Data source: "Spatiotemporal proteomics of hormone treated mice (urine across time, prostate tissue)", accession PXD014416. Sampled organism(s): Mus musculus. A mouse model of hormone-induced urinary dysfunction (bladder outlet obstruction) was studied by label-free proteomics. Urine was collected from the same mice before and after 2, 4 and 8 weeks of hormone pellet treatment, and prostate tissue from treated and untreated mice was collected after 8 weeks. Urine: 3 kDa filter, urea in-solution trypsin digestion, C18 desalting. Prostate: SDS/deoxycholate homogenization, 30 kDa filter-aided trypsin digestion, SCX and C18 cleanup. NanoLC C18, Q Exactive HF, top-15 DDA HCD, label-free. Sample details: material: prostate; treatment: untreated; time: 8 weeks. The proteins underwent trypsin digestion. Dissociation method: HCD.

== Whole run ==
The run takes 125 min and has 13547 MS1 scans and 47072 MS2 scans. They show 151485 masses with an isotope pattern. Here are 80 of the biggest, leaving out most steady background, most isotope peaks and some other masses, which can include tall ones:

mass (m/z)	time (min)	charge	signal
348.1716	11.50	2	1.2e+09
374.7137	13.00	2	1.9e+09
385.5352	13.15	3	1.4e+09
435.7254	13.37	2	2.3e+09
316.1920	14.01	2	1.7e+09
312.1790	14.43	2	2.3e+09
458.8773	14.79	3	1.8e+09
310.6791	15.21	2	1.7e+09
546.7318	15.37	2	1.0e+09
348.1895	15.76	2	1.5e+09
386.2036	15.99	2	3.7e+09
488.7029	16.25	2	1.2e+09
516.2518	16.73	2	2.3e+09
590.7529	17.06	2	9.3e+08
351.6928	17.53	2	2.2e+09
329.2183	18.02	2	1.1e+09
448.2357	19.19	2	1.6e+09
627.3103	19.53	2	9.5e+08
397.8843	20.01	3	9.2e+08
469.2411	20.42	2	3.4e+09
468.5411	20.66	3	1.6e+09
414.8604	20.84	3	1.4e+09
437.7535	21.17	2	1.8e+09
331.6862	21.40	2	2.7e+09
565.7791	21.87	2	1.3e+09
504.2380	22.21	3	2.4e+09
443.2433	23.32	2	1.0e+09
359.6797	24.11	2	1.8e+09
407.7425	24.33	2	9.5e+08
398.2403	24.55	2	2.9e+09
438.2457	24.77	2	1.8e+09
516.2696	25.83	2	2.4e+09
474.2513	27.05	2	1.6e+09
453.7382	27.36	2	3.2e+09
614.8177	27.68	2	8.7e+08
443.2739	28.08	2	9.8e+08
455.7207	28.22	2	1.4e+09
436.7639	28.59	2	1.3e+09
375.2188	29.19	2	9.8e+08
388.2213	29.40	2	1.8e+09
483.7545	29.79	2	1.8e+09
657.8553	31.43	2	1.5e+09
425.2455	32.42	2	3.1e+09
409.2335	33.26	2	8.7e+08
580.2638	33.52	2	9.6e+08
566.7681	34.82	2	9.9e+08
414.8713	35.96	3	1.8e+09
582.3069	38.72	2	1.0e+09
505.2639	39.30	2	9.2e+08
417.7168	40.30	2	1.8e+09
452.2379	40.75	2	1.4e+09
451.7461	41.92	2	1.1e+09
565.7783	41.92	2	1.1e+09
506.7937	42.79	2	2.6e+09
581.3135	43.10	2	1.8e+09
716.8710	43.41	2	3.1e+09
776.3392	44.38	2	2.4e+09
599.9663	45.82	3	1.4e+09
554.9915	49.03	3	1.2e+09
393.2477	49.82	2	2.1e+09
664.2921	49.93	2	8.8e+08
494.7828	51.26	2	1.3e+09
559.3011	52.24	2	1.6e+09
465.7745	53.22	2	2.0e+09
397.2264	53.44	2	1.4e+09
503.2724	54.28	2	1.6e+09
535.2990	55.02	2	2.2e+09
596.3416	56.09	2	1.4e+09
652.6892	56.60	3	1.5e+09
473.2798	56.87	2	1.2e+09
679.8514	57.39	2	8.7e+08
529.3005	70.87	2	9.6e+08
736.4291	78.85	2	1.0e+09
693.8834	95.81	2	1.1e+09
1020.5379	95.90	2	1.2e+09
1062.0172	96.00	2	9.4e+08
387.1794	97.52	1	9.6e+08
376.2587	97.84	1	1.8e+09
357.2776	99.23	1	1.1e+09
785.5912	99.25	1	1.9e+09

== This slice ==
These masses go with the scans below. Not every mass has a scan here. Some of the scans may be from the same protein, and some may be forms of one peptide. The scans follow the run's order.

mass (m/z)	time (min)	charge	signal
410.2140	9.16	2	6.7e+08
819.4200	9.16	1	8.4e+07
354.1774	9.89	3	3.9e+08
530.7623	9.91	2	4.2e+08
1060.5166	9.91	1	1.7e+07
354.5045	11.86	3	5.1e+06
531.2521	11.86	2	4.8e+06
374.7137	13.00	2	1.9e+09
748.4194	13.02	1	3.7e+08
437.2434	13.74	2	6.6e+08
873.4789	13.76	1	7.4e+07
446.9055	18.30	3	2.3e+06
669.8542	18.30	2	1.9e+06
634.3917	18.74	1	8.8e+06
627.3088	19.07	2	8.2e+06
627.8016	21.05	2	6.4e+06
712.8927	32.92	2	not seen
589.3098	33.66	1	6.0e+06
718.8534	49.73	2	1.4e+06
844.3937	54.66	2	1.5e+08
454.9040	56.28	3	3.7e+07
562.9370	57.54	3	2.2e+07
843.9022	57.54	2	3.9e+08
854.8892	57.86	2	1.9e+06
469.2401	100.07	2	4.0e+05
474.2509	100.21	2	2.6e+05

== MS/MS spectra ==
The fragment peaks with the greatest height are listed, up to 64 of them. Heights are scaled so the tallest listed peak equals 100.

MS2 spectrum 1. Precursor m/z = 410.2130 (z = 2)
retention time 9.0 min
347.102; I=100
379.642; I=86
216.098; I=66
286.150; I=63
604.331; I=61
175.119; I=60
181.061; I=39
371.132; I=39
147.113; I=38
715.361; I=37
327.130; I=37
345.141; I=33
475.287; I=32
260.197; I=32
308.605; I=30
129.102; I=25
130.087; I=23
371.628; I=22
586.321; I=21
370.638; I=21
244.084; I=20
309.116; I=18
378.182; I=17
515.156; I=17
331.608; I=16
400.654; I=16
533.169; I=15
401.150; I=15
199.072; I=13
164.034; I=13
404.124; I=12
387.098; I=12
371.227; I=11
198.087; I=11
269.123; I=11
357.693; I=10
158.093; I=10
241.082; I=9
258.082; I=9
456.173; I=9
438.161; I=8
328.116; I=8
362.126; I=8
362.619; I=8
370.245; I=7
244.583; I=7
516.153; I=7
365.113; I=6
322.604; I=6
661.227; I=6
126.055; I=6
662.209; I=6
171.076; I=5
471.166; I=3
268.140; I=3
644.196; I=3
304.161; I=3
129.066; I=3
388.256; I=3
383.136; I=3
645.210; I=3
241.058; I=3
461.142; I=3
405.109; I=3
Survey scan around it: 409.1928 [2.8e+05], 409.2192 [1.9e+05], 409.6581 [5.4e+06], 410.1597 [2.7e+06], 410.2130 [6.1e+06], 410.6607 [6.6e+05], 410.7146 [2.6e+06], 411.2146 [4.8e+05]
Peaks accounted for:
216.098 → b2
604.331 → y5
147.113 → y1
715.361 → y6-NH3
327.130 → b3-H2O
345.141 → b3
475.287 → y4
260.197 → y2
129.102 → y1-H2O
130.087 → y1-NH3
586.321 → y5-H2O
199.072 → b2-NH3
371.227 → y3-NH3
198.087 → b2-H2O
357.693 → y6-H2O++
328.116 → b3-NH3
370.245 → y3-H2O
388.256 → y3
Ranking:
- SQESQIK, 99%
From: Semenoclotin (Q62216)

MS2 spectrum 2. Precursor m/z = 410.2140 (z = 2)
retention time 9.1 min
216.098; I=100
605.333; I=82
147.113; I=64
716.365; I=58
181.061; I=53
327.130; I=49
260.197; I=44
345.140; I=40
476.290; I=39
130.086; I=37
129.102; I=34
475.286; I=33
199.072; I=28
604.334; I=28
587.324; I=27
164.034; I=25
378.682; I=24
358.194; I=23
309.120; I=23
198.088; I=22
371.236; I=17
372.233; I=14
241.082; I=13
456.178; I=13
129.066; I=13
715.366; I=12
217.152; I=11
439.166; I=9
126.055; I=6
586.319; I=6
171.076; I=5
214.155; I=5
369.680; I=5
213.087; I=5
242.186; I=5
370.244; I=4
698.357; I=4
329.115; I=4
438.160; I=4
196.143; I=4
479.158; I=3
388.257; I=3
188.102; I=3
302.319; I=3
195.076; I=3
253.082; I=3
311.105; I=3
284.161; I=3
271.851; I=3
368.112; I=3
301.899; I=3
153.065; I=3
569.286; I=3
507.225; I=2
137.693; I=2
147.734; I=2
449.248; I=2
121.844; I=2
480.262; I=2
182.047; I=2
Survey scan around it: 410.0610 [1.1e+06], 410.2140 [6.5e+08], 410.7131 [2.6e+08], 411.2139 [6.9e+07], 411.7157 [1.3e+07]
The same precursor as scan 1 and at about the same time. The peaks in common include scan 1's b2, b3, y1, y2, y3, y4 and y5.
Peaks accounted for:
216.098 → b2
147.113 → y1
327.130 → b3-H2O
260.197 → y2
345.140 → b3
130.086 → y1-NH3
129.102 → y1-H2O
475.286 → y4
199.072 → b2-NH3
604.334 → y5
198.088 → b2-H2O
715.366 → y6-NH3
586.319 → y5-H2O
242.186 → y2-H2O
370.244 → y3-H2O
388.257 → y3
188.102 → a2
Ranking:
- SQESQIK, 99%
From: Semenoclotin (Q62216)

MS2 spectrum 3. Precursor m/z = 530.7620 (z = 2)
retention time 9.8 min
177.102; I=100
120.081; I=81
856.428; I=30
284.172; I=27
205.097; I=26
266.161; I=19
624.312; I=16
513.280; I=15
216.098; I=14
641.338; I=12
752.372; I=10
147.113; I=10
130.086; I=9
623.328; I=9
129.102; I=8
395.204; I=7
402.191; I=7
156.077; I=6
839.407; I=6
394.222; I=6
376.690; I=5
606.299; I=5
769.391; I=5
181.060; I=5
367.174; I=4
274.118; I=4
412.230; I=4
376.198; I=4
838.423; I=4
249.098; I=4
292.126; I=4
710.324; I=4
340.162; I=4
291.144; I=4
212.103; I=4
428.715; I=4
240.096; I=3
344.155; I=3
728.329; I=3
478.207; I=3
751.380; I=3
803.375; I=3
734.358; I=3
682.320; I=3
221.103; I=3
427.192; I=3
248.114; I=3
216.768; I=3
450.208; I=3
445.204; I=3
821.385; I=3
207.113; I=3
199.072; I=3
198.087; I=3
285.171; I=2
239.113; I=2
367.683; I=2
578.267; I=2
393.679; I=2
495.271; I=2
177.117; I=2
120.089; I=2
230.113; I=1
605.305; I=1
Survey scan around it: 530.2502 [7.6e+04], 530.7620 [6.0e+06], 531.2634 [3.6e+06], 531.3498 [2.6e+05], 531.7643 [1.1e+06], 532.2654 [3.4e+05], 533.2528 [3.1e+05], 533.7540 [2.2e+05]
Peaks accounted for:
177.102 → a2
120.081 → imm F
856.428 → y7
284.172 → y2
205.097 → b2
266.161 → y2-H2O
624.312 → y5-NH3
513.280 → y4
216.098 → internal-SQ
641.338 → y5
752.372 → y6-NH3
147.113 → y1
130.086 → y1-NH3
623.328 → y5-H2O
129.102 → y1-H2O
395.204 → y3-NH3
839.407 → y7-NH3
394.222 → y3-H2O
376.690 → y6-NH3++
769.391 → y6
367.174 → internal-TQH
274.118 → b3-H2O
412.230 → y3
376.198 → y6-H2O++
838.423 → y7-H2O
292.126 → b3
212.103 → internal-QT-H2O
428.715 → y7++
344.155 → internal-SQQ
751.380 → y6-H2O
445.204 → internal-SQQT
198.087 → internal-SQ-H2O
495.271 → y4-H2O
230.113 → internal-QT
Ranking:
- GFSQQTQHK, 99%
From: Semenoclotin (Q62216)

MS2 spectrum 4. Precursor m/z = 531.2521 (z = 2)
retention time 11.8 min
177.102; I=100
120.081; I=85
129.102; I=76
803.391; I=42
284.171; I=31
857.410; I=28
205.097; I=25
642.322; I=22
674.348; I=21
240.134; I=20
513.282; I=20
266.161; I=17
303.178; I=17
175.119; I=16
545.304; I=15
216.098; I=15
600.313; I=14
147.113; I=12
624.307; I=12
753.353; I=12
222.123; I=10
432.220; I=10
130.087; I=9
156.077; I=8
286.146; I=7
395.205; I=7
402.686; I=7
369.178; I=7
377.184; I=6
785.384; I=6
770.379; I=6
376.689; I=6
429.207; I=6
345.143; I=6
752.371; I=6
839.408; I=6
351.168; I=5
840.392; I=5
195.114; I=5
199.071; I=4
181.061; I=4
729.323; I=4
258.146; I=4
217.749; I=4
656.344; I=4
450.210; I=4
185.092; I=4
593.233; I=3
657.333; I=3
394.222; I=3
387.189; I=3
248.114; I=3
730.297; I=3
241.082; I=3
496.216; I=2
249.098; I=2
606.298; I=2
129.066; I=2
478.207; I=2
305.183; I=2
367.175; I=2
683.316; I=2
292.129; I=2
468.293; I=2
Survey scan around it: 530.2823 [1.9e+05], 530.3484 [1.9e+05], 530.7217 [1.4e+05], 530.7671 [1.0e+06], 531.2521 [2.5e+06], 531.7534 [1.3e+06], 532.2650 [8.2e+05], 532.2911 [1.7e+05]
Relative to scan 3, this peptide measures about 0.98 Da heavier. Recurring here: scan 3's b2, b3, y1, y2 and y4. Shifted by that mass, divided by the ion's charge: that scan's y5 to 642.322, y6 to 770.379, y7 to 857.410, y7++ to 429.207.
Peaks accounted for:
177.102 → a2
120.081 → imm F
129.102 → y1-H2O
284.171 → y2
857.410 → y7
205.097 → b2
642.322 → y5
513.282 → y4
266.161 → y2-H2O
216.098 → internal-SQ
147.113 → y1
624.307 → y5-H2O
753.353 → y6-NH3
130.087 → y1-NH3
395.205 → y3-NH3
377.184 → y6-NH3++
770.379 → y6
376.689 → y6-H2O++
429.207 → y7++
345.143 → internal-SQQ(+0.98)
752.371 → y6-H2O
839.408 → y7-H2O
840.392 → y7-NH3
394.222 → y3-H2O
496.216 → internal-Q(+0.98)TQH
367.175 → internal-TQH
292.129 → b3
Ranking:
- GFSQQ(+0.98)TQHK, 98%
From: Semenoclotin (Q62216)

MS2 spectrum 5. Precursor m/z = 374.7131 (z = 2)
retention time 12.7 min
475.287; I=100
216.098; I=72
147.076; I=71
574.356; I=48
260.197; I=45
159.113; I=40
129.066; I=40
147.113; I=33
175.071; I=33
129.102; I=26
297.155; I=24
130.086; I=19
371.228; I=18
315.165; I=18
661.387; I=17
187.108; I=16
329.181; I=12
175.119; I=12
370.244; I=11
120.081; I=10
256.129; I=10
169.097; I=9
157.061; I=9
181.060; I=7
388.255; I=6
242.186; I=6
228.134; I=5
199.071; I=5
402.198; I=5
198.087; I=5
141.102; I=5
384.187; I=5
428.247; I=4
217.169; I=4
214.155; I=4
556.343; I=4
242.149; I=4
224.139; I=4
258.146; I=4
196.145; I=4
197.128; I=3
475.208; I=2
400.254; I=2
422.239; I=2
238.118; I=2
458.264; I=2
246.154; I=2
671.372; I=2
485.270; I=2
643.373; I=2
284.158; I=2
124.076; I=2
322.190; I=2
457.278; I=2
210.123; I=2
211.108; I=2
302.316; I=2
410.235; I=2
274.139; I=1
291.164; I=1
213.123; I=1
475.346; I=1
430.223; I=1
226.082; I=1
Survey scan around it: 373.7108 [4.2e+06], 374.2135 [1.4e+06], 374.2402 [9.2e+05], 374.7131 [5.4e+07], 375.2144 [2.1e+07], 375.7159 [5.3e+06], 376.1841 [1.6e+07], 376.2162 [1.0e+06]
Peaks accounted for:
475.287 → y4
216.098 → internal-SQ
147.076 → a2
574.356 → y5
260.197 → y2
159.113 → internal-SV-CO
147.113 → y1
175.071 → b2
129.102 → y1-H2O
297.155 → internal-VSQ-H2O
130.086 → y1-NH3
371.228 → y3-NH3
315.165 → internal-VSQ
661.387 → y6
187.108 → internal-SV
329.181 → internal-SQI
370.244 → y3-H2O
256.129 → b3-H2O
169.097 → internal-SV-H2O
157.061 → b2-H2O
388.255 → y3
242.186 → y2-H2O
402.198 → internal-SVSQ
198.087 → internal-SQ-H2O
428.247 → internal-VSQI
214.155 → internal-QI-CO
556.343 → y5-H2O
242.149 → internal-QI
458.264 → y4-NH3
643.373 → y6-H2O
322.190 → y6-H2O++
457.278 → y4-H2O
274.139 → b3
Ranking:
- SSVSQIK, 99%
From: Semenoclotin (Q62216)

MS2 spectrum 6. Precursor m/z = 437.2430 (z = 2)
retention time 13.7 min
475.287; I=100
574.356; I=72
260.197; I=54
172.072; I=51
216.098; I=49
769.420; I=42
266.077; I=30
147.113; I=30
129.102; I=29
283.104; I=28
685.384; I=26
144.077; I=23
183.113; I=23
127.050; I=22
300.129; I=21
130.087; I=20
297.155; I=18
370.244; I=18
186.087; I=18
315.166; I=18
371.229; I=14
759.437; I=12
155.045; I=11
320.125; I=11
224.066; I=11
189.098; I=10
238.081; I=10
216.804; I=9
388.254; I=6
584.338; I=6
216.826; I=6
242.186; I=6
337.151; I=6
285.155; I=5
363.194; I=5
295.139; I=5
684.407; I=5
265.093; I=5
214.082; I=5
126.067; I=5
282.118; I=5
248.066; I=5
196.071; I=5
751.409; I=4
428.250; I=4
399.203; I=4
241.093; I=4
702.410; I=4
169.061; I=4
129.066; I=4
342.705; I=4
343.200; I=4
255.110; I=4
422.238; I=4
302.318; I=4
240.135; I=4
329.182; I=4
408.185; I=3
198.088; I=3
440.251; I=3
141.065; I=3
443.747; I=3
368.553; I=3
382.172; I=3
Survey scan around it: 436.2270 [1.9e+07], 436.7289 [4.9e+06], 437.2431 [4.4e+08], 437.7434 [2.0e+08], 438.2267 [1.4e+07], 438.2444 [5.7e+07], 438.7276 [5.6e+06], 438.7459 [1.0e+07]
Peaks accounted for:
475.287 → y4
574.356 → y5
260.197 → y2
172.072 → b2
216.098 → internal-SQ
147.113 → y1
129.102 → y1-H2O
283.104 → b3-NH3
685.384 → y6-NH3
144.077 → a2
300.129 → b3
130.087 → y1-NH3
297.155 → internal-QVS-H2O
370.244 → y3-H2O
186.087 → internal-GQ
315.166 → internal-QVS
371.229 → y3-NH3
759.437 → y7
155.045 → b2-NH3
388.254 → y3
242.186 → y2-H2O
285.155 → internal-GQV
684.407 → y6-H2O
282.118 → b3-H2O
428.250 → internal-VSQL
399.203 → b4
702.410 → y6
342.705 → y6-H2O++
343.200 → y6-NH3++
329.182 → internal-SQL
198.088 → internal-SQ-H2O
382.172 → b4-NH3
Ranking:
- NGQVSQLK, 99%
From: Semenoclotin (Q62216)

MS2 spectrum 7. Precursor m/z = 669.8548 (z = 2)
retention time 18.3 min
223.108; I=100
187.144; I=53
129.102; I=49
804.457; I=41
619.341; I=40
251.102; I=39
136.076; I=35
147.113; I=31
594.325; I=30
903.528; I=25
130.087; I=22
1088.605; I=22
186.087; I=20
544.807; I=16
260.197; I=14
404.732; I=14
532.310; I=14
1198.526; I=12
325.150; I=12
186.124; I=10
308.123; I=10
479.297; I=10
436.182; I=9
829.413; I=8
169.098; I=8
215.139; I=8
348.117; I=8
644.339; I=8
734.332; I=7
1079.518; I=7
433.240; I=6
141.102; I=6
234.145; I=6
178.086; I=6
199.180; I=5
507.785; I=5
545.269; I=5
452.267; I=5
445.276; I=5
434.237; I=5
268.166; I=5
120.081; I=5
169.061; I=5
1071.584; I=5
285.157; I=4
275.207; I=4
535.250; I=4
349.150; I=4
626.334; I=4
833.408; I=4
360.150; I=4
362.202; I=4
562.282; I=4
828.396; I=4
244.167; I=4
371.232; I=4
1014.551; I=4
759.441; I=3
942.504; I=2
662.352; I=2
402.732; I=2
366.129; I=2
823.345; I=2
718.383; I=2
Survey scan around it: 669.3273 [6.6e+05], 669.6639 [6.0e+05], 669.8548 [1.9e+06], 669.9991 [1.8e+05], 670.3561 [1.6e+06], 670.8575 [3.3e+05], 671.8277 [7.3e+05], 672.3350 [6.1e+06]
Peaks accounted for:
223.108 → a2
129.102 → y1-H2O
251.102 → b2
136.076 → imm Y
147.113 → y1
903.528 → y9
130.087 → y1-NH3
1088.605 → y11
186.087 → internal-GQ
544.807 → y11++
308.123 → b3
436.182 → b4
644.339 → y7-H2O
507.785 → y10-NH3++
452.267 → y9++
1071.584 → y11-NH3
349.150 → internal-YGQ
626.334 → y12++
1014.551 → y10-NH3
662.352 → y7
Ranking:
- SYGQLKSGGSQVK, 85%
From: Semenoclotin (Q62216)

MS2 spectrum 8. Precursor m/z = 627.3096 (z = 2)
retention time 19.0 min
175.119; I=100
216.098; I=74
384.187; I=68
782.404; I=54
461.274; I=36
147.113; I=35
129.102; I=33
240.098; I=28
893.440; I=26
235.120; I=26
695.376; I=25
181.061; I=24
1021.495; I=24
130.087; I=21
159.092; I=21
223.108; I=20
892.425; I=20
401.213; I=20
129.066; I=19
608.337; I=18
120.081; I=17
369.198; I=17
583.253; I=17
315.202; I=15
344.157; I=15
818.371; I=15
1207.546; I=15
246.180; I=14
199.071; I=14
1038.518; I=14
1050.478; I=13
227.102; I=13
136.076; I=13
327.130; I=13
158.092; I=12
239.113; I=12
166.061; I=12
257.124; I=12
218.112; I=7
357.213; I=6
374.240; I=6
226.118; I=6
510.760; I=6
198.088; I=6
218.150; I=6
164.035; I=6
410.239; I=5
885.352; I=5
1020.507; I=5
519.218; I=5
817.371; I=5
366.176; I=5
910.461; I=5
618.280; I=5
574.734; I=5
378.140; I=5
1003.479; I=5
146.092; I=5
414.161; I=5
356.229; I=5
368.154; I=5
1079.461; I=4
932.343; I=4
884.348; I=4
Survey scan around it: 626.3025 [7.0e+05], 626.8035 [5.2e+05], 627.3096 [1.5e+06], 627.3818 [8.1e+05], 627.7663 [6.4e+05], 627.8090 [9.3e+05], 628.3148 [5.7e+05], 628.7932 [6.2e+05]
Peaks accounted for:
216.098 → b2
782.404 → y7
461.274 → y4
147.113 → y1
129.102 → y1-H2O
893.440 → y8-NH3
695.376 → y6
1021.495 → y9-NH3
130.087 → y1-NH3
608.337 → y5
120.081 → imm F
344.157 → b3
246.180 → y2
199.071 → b2-NH3
1038.518 → y9
327.130 → b3-NH3
257.124 → internal-QQ
357.213 → y3-NH3
374.240 → y3
510.760 → y9-H2O++
198.088 → b2-H2O
1020.507 → y9-H2O
910.461 → y8
356.229 → y3-H2O
Ranking:
- SQQQSSFSQVK, 99%
From: Semenoclotin (Q62216)

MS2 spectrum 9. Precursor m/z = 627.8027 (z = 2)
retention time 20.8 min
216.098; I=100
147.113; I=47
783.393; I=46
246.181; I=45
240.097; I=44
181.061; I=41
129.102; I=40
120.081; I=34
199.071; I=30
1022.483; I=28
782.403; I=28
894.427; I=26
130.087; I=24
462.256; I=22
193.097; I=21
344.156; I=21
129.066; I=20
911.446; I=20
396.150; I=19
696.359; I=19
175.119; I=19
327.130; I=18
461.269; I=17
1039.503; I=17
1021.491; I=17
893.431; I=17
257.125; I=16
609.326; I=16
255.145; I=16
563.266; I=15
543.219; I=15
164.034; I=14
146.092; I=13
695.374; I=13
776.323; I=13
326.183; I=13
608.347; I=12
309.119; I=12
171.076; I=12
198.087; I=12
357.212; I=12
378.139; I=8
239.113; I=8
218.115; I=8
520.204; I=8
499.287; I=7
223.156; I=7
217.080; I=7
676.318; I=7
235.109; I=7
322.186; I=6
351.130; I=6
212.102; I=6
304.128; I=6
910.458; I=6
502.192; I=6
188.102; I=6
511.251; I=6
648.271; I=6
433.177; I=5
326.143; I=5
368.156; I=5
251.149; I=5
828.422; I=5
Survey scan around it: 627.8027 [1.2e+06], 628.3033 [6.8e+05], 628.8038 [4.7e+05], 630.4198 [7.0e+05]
Against scan 8, this peptide measures about 0.99 Da heavier. Recurring here: that scan's b2, b3, y1 and y2. Moved by the same mass: scan 8's y4 to 462.256, y5 to 609.326, y6 to 696.359, y7 to 783.393, y8 to 911.446.
Peaks accounted for:
216.098 → b2
147.113 → y1
783.393 → y7
246.181 → y2
129.102 → y1-H2O
120.081 → imm F
199.071 → b2-NH3
1022.483 → y9-NH3
894.427 → y8-NH3
130.087 → y1-NH3
462.256 → y4
344.156 → b3
911.446 → y8
696.359 → y6
327.130 → b3-NH3
1039.503 → y9
1021.491 → y9-H2O
893.431 → y8-H2O
257.125 → internal-QQ
609.326 → y5
776.323 → b7-NH3
198.087 → b2-H2O
357.212 → y3-H2O
217.080 → internal-SQ(+0.98)
235.109 → internal-SF
188.102 → a2
511.251 → y9-H2O++
326.143 → b3-H2O
Ranking:
- SQQQSSFSQ(+0.98)VK, 90%
From: Semenoclotin (Q62216)

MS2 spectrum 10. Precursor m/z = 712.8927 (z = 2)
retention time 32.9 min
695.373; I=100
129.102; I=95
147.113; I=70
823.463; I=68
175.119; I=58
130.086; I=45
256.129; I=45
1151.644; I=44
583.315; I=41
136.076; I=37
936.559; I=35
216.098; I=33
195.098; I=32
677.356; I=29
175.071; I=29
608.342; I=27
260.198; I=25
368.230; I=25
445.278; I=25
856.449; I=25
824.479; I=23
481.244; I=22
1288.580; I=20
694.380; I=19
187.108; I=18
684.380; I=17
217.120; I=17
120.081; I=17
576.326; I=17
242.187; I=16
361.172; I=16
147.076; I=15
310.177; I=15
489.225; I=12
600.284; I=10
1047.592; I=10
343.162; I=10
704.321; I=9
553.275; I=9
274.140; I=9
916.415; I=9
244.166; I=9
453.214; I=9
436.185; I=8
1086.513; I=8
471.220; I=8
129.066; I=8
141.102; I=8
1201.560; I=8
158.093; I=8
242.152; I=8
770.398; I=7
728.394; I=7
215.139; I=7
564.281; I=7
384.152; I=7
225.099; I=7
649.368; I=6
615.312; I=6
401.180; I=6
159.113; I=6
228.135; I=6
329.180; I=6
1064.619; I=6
Against scan 5, the neutral mass is about 676.36 Da heavier. Shared peaks include scan 5's b2, b3, y1 and y2. Moved by the same mass: scan 5's y3 to 1064.619 (y9 here), y4 to 1151.644 (y10 here).
Peaks accounted for:
695.373 → y6
129.102 → y1-H2O
147.113 → y1
823.463 → y7
130.086 → y1-NH3
256.129 → b3-H2O
1151.644 → y10
136.076 → imm Y
936.559 → y8
216.098 → internal-SQ
677.356 → y6-H2O
175.071 → b2
608.342 → y5
260.198 → y2
445.278 → y4
187.108 → internal-SV
576.326 → y10++
242.187 → y2-H2O
361.172 → b4
147.076 → a2
489.225 → b5
1047.592 → y9-NH3
343.162 → b4-H2O
274.140 → b3
436.185 → internal-SYGQ
471.220 → b5-H2O
242.152 → internal-QI
159.113 → internal-SV-CO
329.180 → internal-SQI
1064.619 → y9
Ranking:
- SSVSQIKSYGQLK, 99%
From: Semenoclotin (Q62216)

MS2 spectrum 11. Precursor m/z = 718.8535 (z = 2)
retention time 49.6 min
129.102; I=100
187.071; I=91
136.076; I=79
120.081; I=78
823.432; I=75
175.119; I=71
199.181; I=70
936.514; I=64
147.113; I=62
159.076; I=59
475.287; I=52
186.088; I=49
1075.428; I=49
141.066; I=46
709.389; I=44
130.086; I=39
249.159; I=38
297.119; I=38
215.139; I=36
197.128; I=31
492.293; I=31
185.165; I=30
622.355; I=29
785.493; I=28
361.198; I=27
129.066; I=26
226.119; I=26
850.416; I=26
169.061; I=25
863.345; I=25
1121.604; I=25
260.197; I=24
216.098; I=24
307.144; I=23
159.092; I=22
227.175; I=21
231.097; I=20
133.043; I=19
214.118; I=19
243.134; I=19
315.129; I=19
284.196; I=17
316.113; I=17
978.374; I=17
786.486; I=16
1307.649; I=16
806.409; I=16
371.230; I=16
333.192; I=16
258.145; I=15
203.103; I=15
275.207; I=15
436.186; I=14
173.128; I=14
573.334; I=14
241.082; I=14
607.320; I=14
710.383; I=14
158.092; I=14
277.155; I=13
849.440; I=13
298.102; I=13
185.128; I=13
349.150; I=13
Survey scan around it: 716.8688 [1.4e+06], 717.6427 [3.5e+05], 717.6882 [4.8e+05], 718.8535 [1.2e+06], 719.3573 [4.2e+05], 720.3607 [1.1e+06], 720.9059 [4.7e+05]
Peaks accounted for:
129.102 → y1-H2O
187.071 → b2
120.081 → imm F
823.432 → y7
936.514 → y8
147.113 → y1
159.076 → a2
475.287 → y4
709.389 → y6
130.086 → y1-NH3
297.119 → internal-EGQ-H2O
622.355 → y5
169.061 → b2-H2O
1121.604 → y10
260.197 → y2
315.129 → internal-EGQ
316.113 → b3
806.409 → y7-NH3
371.230 → y3-NH3
298.102 → b3-H2O
349.150 → internal-NSF
Ranking:
- GEEGQLNSFSQLK, 99%
From: Semenoclotin (Q62216)

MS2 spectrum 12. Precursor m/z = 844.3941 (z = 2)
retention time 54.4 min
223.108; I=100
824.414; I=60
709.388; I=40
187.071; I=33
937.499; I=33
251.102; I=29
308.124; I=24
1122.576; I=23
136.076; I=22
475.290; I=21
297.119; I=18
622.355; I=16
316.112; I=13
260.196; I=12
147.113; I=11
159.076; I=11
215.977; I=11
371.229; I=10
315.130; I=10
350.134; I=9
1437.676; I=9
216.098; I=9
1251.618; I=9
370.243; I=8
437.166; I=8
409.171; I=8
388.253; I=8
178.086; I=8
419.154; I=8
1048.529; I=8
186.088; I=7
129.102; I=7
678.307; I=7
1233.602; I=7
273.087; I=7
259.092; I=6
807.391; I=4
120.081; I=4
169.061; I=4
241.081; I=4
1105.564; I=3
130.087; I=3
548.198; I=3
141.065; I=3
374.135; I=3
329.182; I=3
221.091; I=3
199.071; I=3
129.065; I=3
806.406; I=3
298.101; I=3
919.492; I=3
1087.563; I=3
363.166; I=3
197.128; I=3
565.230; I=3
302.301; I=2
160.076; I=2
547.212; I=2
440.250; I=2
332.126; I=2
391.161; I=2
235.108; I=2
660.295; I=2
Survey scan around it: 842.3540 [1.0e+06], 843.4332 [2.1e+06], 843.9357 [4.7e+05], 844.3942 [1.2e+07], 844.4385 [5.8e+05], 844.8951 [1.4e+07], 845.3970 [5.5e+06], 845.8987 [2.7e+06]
Against scan 11, this peptide measures about 251.08 Da heavier. The peaks in common include that scan's y1, y2, y4, y5 and y6.
Peaks accounted for:
223.108 → a2
824.414 → y7
709.388 → y6
187.071 → internal-GE
937.499 → y8
251.102 → b2
308.124 → b3
1122.576 → y10
136.076 → imm Y
475.290 → y4
297.119 → internal-EGQ-H2O
622.355 → y5
316.112 → internal-GEE
260.196 → y2
147.113 → y1
159.076 → internal-GE-CO
371.229 → y3-NH3
315.130 → internal-EGQ
350.134 → internal-YGE
1437.676 → y13
216.098 → internal-SQ
1251.618 → y11
370.243 → y3-H2O
437.166 → b4
409.171 → a4
388.253 → y3
419.154 → b4-H2O
1048.529 → y9-NH3
186.088 → internal-GQ
129.102 → y1-H2O
1233.602 → y11-H2O
259.092 → internal-EE
807.391 → y7-NH3
120.081 → imm F
169.061 → internal-GE-H2O
241.081 → internal-EE-H2O
130.087 → y1-NH3
548.198 → b5-H2O
329.182 → internal-SQL
221.091 → internal-YG
806.406 → y7-H2O
298.101 → internal-GEE-H2O
919.492 → y8-H2O
363.166 → internal-FSQ
332.126 → internal-YGE-H2O
235.108 → internal-SF
Ranking:
- SYGEEGQLN(+0.98)SFSQLK, 99%
From: Semenoclotin (Q62216)

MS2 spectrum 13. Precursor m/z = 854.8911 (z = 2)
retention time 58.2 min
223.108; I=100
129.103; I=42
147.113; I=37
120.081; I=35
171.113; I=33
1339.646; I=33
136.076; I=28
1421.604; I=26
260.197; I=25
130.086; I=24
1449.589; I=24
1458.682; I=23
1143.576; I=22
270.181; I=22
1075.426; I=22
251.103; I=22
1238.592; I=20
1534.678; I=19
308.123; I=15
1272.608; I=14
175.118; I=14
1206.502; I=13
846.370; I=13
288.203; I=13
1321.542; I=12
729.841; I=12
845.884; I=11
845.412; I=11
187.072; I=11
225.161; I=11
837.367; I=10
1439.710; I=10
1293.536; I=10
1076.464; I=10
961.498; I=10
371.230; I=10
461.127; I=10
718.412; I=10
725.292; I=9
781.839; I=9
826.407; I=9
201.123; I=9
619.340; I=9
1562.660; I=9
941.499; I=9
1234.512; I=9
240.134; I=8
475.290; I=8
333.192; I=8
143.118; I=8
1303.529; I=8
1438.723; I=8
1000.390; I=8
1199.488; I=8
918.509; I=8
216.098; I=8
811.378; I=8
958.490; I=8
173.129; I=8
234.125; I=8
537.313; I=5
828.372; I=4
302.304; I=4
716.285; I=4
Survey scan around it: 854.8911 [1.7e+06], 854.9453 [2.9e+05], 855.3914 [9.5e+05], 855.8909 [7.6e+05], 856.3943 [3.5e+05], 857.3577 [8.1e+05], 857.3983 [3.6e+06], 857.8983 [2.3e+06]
Peaks accounted for: no assignments
Ranking: unknown

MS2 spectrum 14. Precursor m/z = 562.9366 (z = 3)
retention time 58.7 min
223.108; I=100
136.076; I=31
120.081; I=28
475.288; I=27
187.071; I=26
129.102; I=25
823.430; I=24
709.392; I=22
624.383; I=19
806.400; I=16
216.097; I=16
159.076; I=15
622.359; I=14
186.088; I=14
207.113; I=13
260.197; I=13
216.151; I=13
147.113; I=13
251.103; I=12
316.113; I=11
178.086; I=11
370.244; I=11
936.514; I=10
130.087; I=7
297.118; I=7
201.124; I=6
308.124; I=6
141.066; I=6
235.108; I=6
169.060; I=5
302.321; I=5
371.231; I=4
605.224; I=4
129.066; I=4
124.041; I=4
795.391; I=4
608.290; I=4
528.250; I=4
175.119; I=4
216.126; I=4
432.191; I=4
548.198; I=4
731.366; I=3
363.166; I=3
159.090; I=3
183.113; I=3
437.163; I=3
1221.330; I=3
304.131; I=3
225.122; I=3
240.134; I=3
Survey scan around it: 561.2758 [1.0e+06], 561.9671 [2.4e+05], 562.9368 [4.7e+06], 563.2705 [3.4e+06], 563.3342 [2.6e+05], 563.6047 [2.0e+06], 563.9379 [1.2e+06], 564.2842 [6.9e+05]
Against scan 12, this peptide measures about 0.99 Da lighter. The peaks in common include scan 12's b2, b3, b4, y1, y2, y4, y5 and y6. Shifted by that mass: that scan's y7 to 823.430, y8 to 936.514.
Peaks accounted for:
223.108 → a2
136.076 → imm Y
120.081 → imm F
475.288 → y4
187.071 → internal-GE
129.102 → y1-H2O
823.430 → y7
709.392 → y6
806.400 → y7-NH3
216.097 → internal-SQ
159.076 → internal-GE-CO
622.359 → y5
186.088 → internal-GQ
207.113 → internal-SF-CO
260.197 → y2
147.113 → y1
251.103 → b2
316.113 → internal-GEE
370.244 → y3-H2O
936.514 → y8
130.087 → y1-NH3
308.124 → b3
235.108 → internal-SF
169.060 → internal-GE-H2O
371.231 → y3-NH3
605.224 → b6-H2O
548.198 → b5-H2O
363.166 → internal-FSQ
437.163 → b4
Ranking:
- SYGEEGQLNSFSQLK, 99%
From: Semenoclotin (Q62216)

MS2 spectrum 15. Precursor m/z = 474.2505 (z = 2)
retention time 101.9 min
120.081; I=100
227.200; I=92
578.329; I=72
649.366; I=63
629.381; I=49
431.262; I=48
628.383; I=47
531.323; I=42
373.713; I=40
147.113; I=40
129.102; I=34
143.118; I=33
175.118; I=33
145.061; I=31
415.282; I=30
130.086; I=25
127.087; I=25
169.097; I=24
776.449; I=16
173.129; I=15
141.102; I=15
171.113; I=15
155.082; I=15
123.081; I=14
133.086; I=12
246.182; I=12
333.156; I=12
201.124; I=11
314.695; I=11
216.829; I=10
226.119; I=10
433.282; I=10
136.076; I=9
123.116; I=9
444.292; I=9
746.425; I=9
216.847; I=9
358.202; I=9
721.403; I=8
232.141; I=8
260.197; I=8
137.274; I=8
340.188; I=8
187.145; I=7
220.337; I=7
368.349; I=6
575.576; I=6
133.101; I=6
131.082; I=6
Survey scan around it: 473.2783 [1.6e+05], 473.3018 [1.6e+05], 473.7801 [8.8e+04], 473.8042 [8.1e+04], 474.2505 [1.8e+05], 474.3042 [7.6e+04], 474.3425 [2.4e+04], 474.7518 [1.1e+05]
Peaks accounted for:
120.081 → imm F
578.329 → y5
649.366 → y6
431.262 → y4
373.713 → y7++
147.113 → y1
129.102 → y1-H2O
145.061 → b2
130.086 → y1-NH3
246.182 → y2
333.156 → internal-FGQ
226.119 → internal-GPA
746.425 → y7
Ranking:
- SGGPAFGQVK, 99%
From: Semenoclotin (Q62216)

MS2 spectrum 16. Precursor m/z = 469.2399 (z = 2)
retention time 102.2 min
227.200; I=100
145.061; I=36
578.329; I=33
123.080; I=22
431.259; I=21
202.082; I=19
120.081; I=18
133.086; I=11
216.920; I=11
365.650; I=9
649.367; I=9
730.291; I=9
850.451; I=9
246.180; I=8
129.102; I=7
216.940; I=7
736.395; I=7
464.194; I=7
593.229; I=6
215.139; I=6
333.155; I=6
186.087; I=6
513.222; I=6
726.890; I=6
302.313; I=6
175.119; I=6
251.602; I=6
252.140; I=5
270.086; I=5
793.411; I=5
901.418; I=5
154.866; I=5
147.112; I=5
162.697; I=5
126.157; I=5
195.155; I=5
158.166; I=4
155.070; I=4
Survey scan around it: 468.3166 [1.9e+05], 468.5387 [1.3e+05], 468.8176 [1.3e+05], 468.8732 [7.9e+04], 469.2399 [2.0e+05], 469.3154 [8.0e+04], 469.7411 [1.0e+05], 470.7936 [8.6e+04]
Peaks accounted for:
145.061 → b2
578.329 → y5
431.259 → y4
202.082 → b3
120.081 → imm F
649.367 → y6
850.451 → y9
246.180 → y2
129.102 → y1-H2O
736.395 → y7
333.155 → internal-FGQ
793.411 → y8
147.112 → y1
Ranking:
- SGGSAFGQVK, 99%
From: Semenoclotin (Q62216)

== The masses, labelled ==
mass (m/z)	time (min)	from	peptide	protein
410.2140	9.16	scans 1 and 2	SQESQIK	Semenoclotin (Q62216)
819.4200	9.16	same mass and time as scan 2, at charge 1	SQESQIK	Semenoclotin (Q62216)
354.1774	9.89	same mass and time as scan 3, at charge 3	GFSQQTQHK	Semenoclotin (Q62216)
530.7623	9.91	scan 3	GFSQQTQHK	Semenoclotin (Q62216)
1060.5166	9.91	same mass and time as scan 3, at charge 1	GFSQQTQHK	Semenoclotin (Q62216)
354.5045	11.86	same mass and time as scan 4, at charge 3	GFSQQ(+0.98)TQHK	Semenoclotin (Q62216)
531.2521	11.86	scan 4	GFSQQ(+0.98)TQHK	Semenoclotin (Q62216)
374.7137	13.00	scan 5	SSVSQIK	Semenoclotin (Q62216)
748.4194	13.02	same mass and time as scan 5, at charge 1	SSVSQIK	Semenoclotin (Q62216)
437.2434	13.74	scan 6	NGQVSQLK	Semenoclotin (Q62216)
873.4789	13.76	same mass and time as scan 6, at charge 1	NGQVSQLK	Semenoclotin (Q62216)
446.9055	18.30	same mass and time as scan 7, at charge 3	SYGQLKSGGSQVK	Semenoclotin (Q62216)
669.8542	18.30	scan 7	SYGQLKSGGSQVK	Semenoclotin (Q62216)
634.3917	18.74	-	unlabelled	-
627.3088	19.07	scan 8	SQQQSSFSQVK	Semenoclotin (Q62216)
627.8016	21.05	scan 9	SQQQSSFSQ(+0.98)VK	Semenoclotin (Q62216)
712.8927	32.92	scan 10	SSVSQIKSYGQLK	Semenoclotin (Q62216)
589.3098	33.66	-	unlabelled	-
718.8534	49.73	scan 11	GEEGQLNSFSQLK	Semenoclotin (Q62216)
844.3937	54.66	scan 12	SYGEEGQLN(+0.98)SFSQLK	Semenoclotin (Q62216)
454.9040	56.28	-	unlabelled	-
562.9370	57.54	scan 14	SYGEEGQLNSFSQLK	Semenoclotin (Q62216)
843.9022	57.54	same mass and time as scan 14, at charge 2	SYGEEGQLNSFSQLK	Semenoclotin (Q62216)
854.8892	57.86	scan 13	unlabelled	-
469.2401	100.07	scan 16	SGGSAFGQVK	Semenoclotin (Q62216)
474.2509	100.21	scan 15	SGGPAFGQVK	Semenoclotin (Q62216)

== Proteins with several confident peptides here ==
- Scans 1, 2, 3, 4, 5, 6, 7, 8, 9, 10, 11, 12, 14, 15 and 16: 11 peptides of Semenoclotin (Q62216). These scans cover residues 99-113, 126-148, 155-164, 201-213, 220-234, 248-258 and 275-283 of its 375 residues.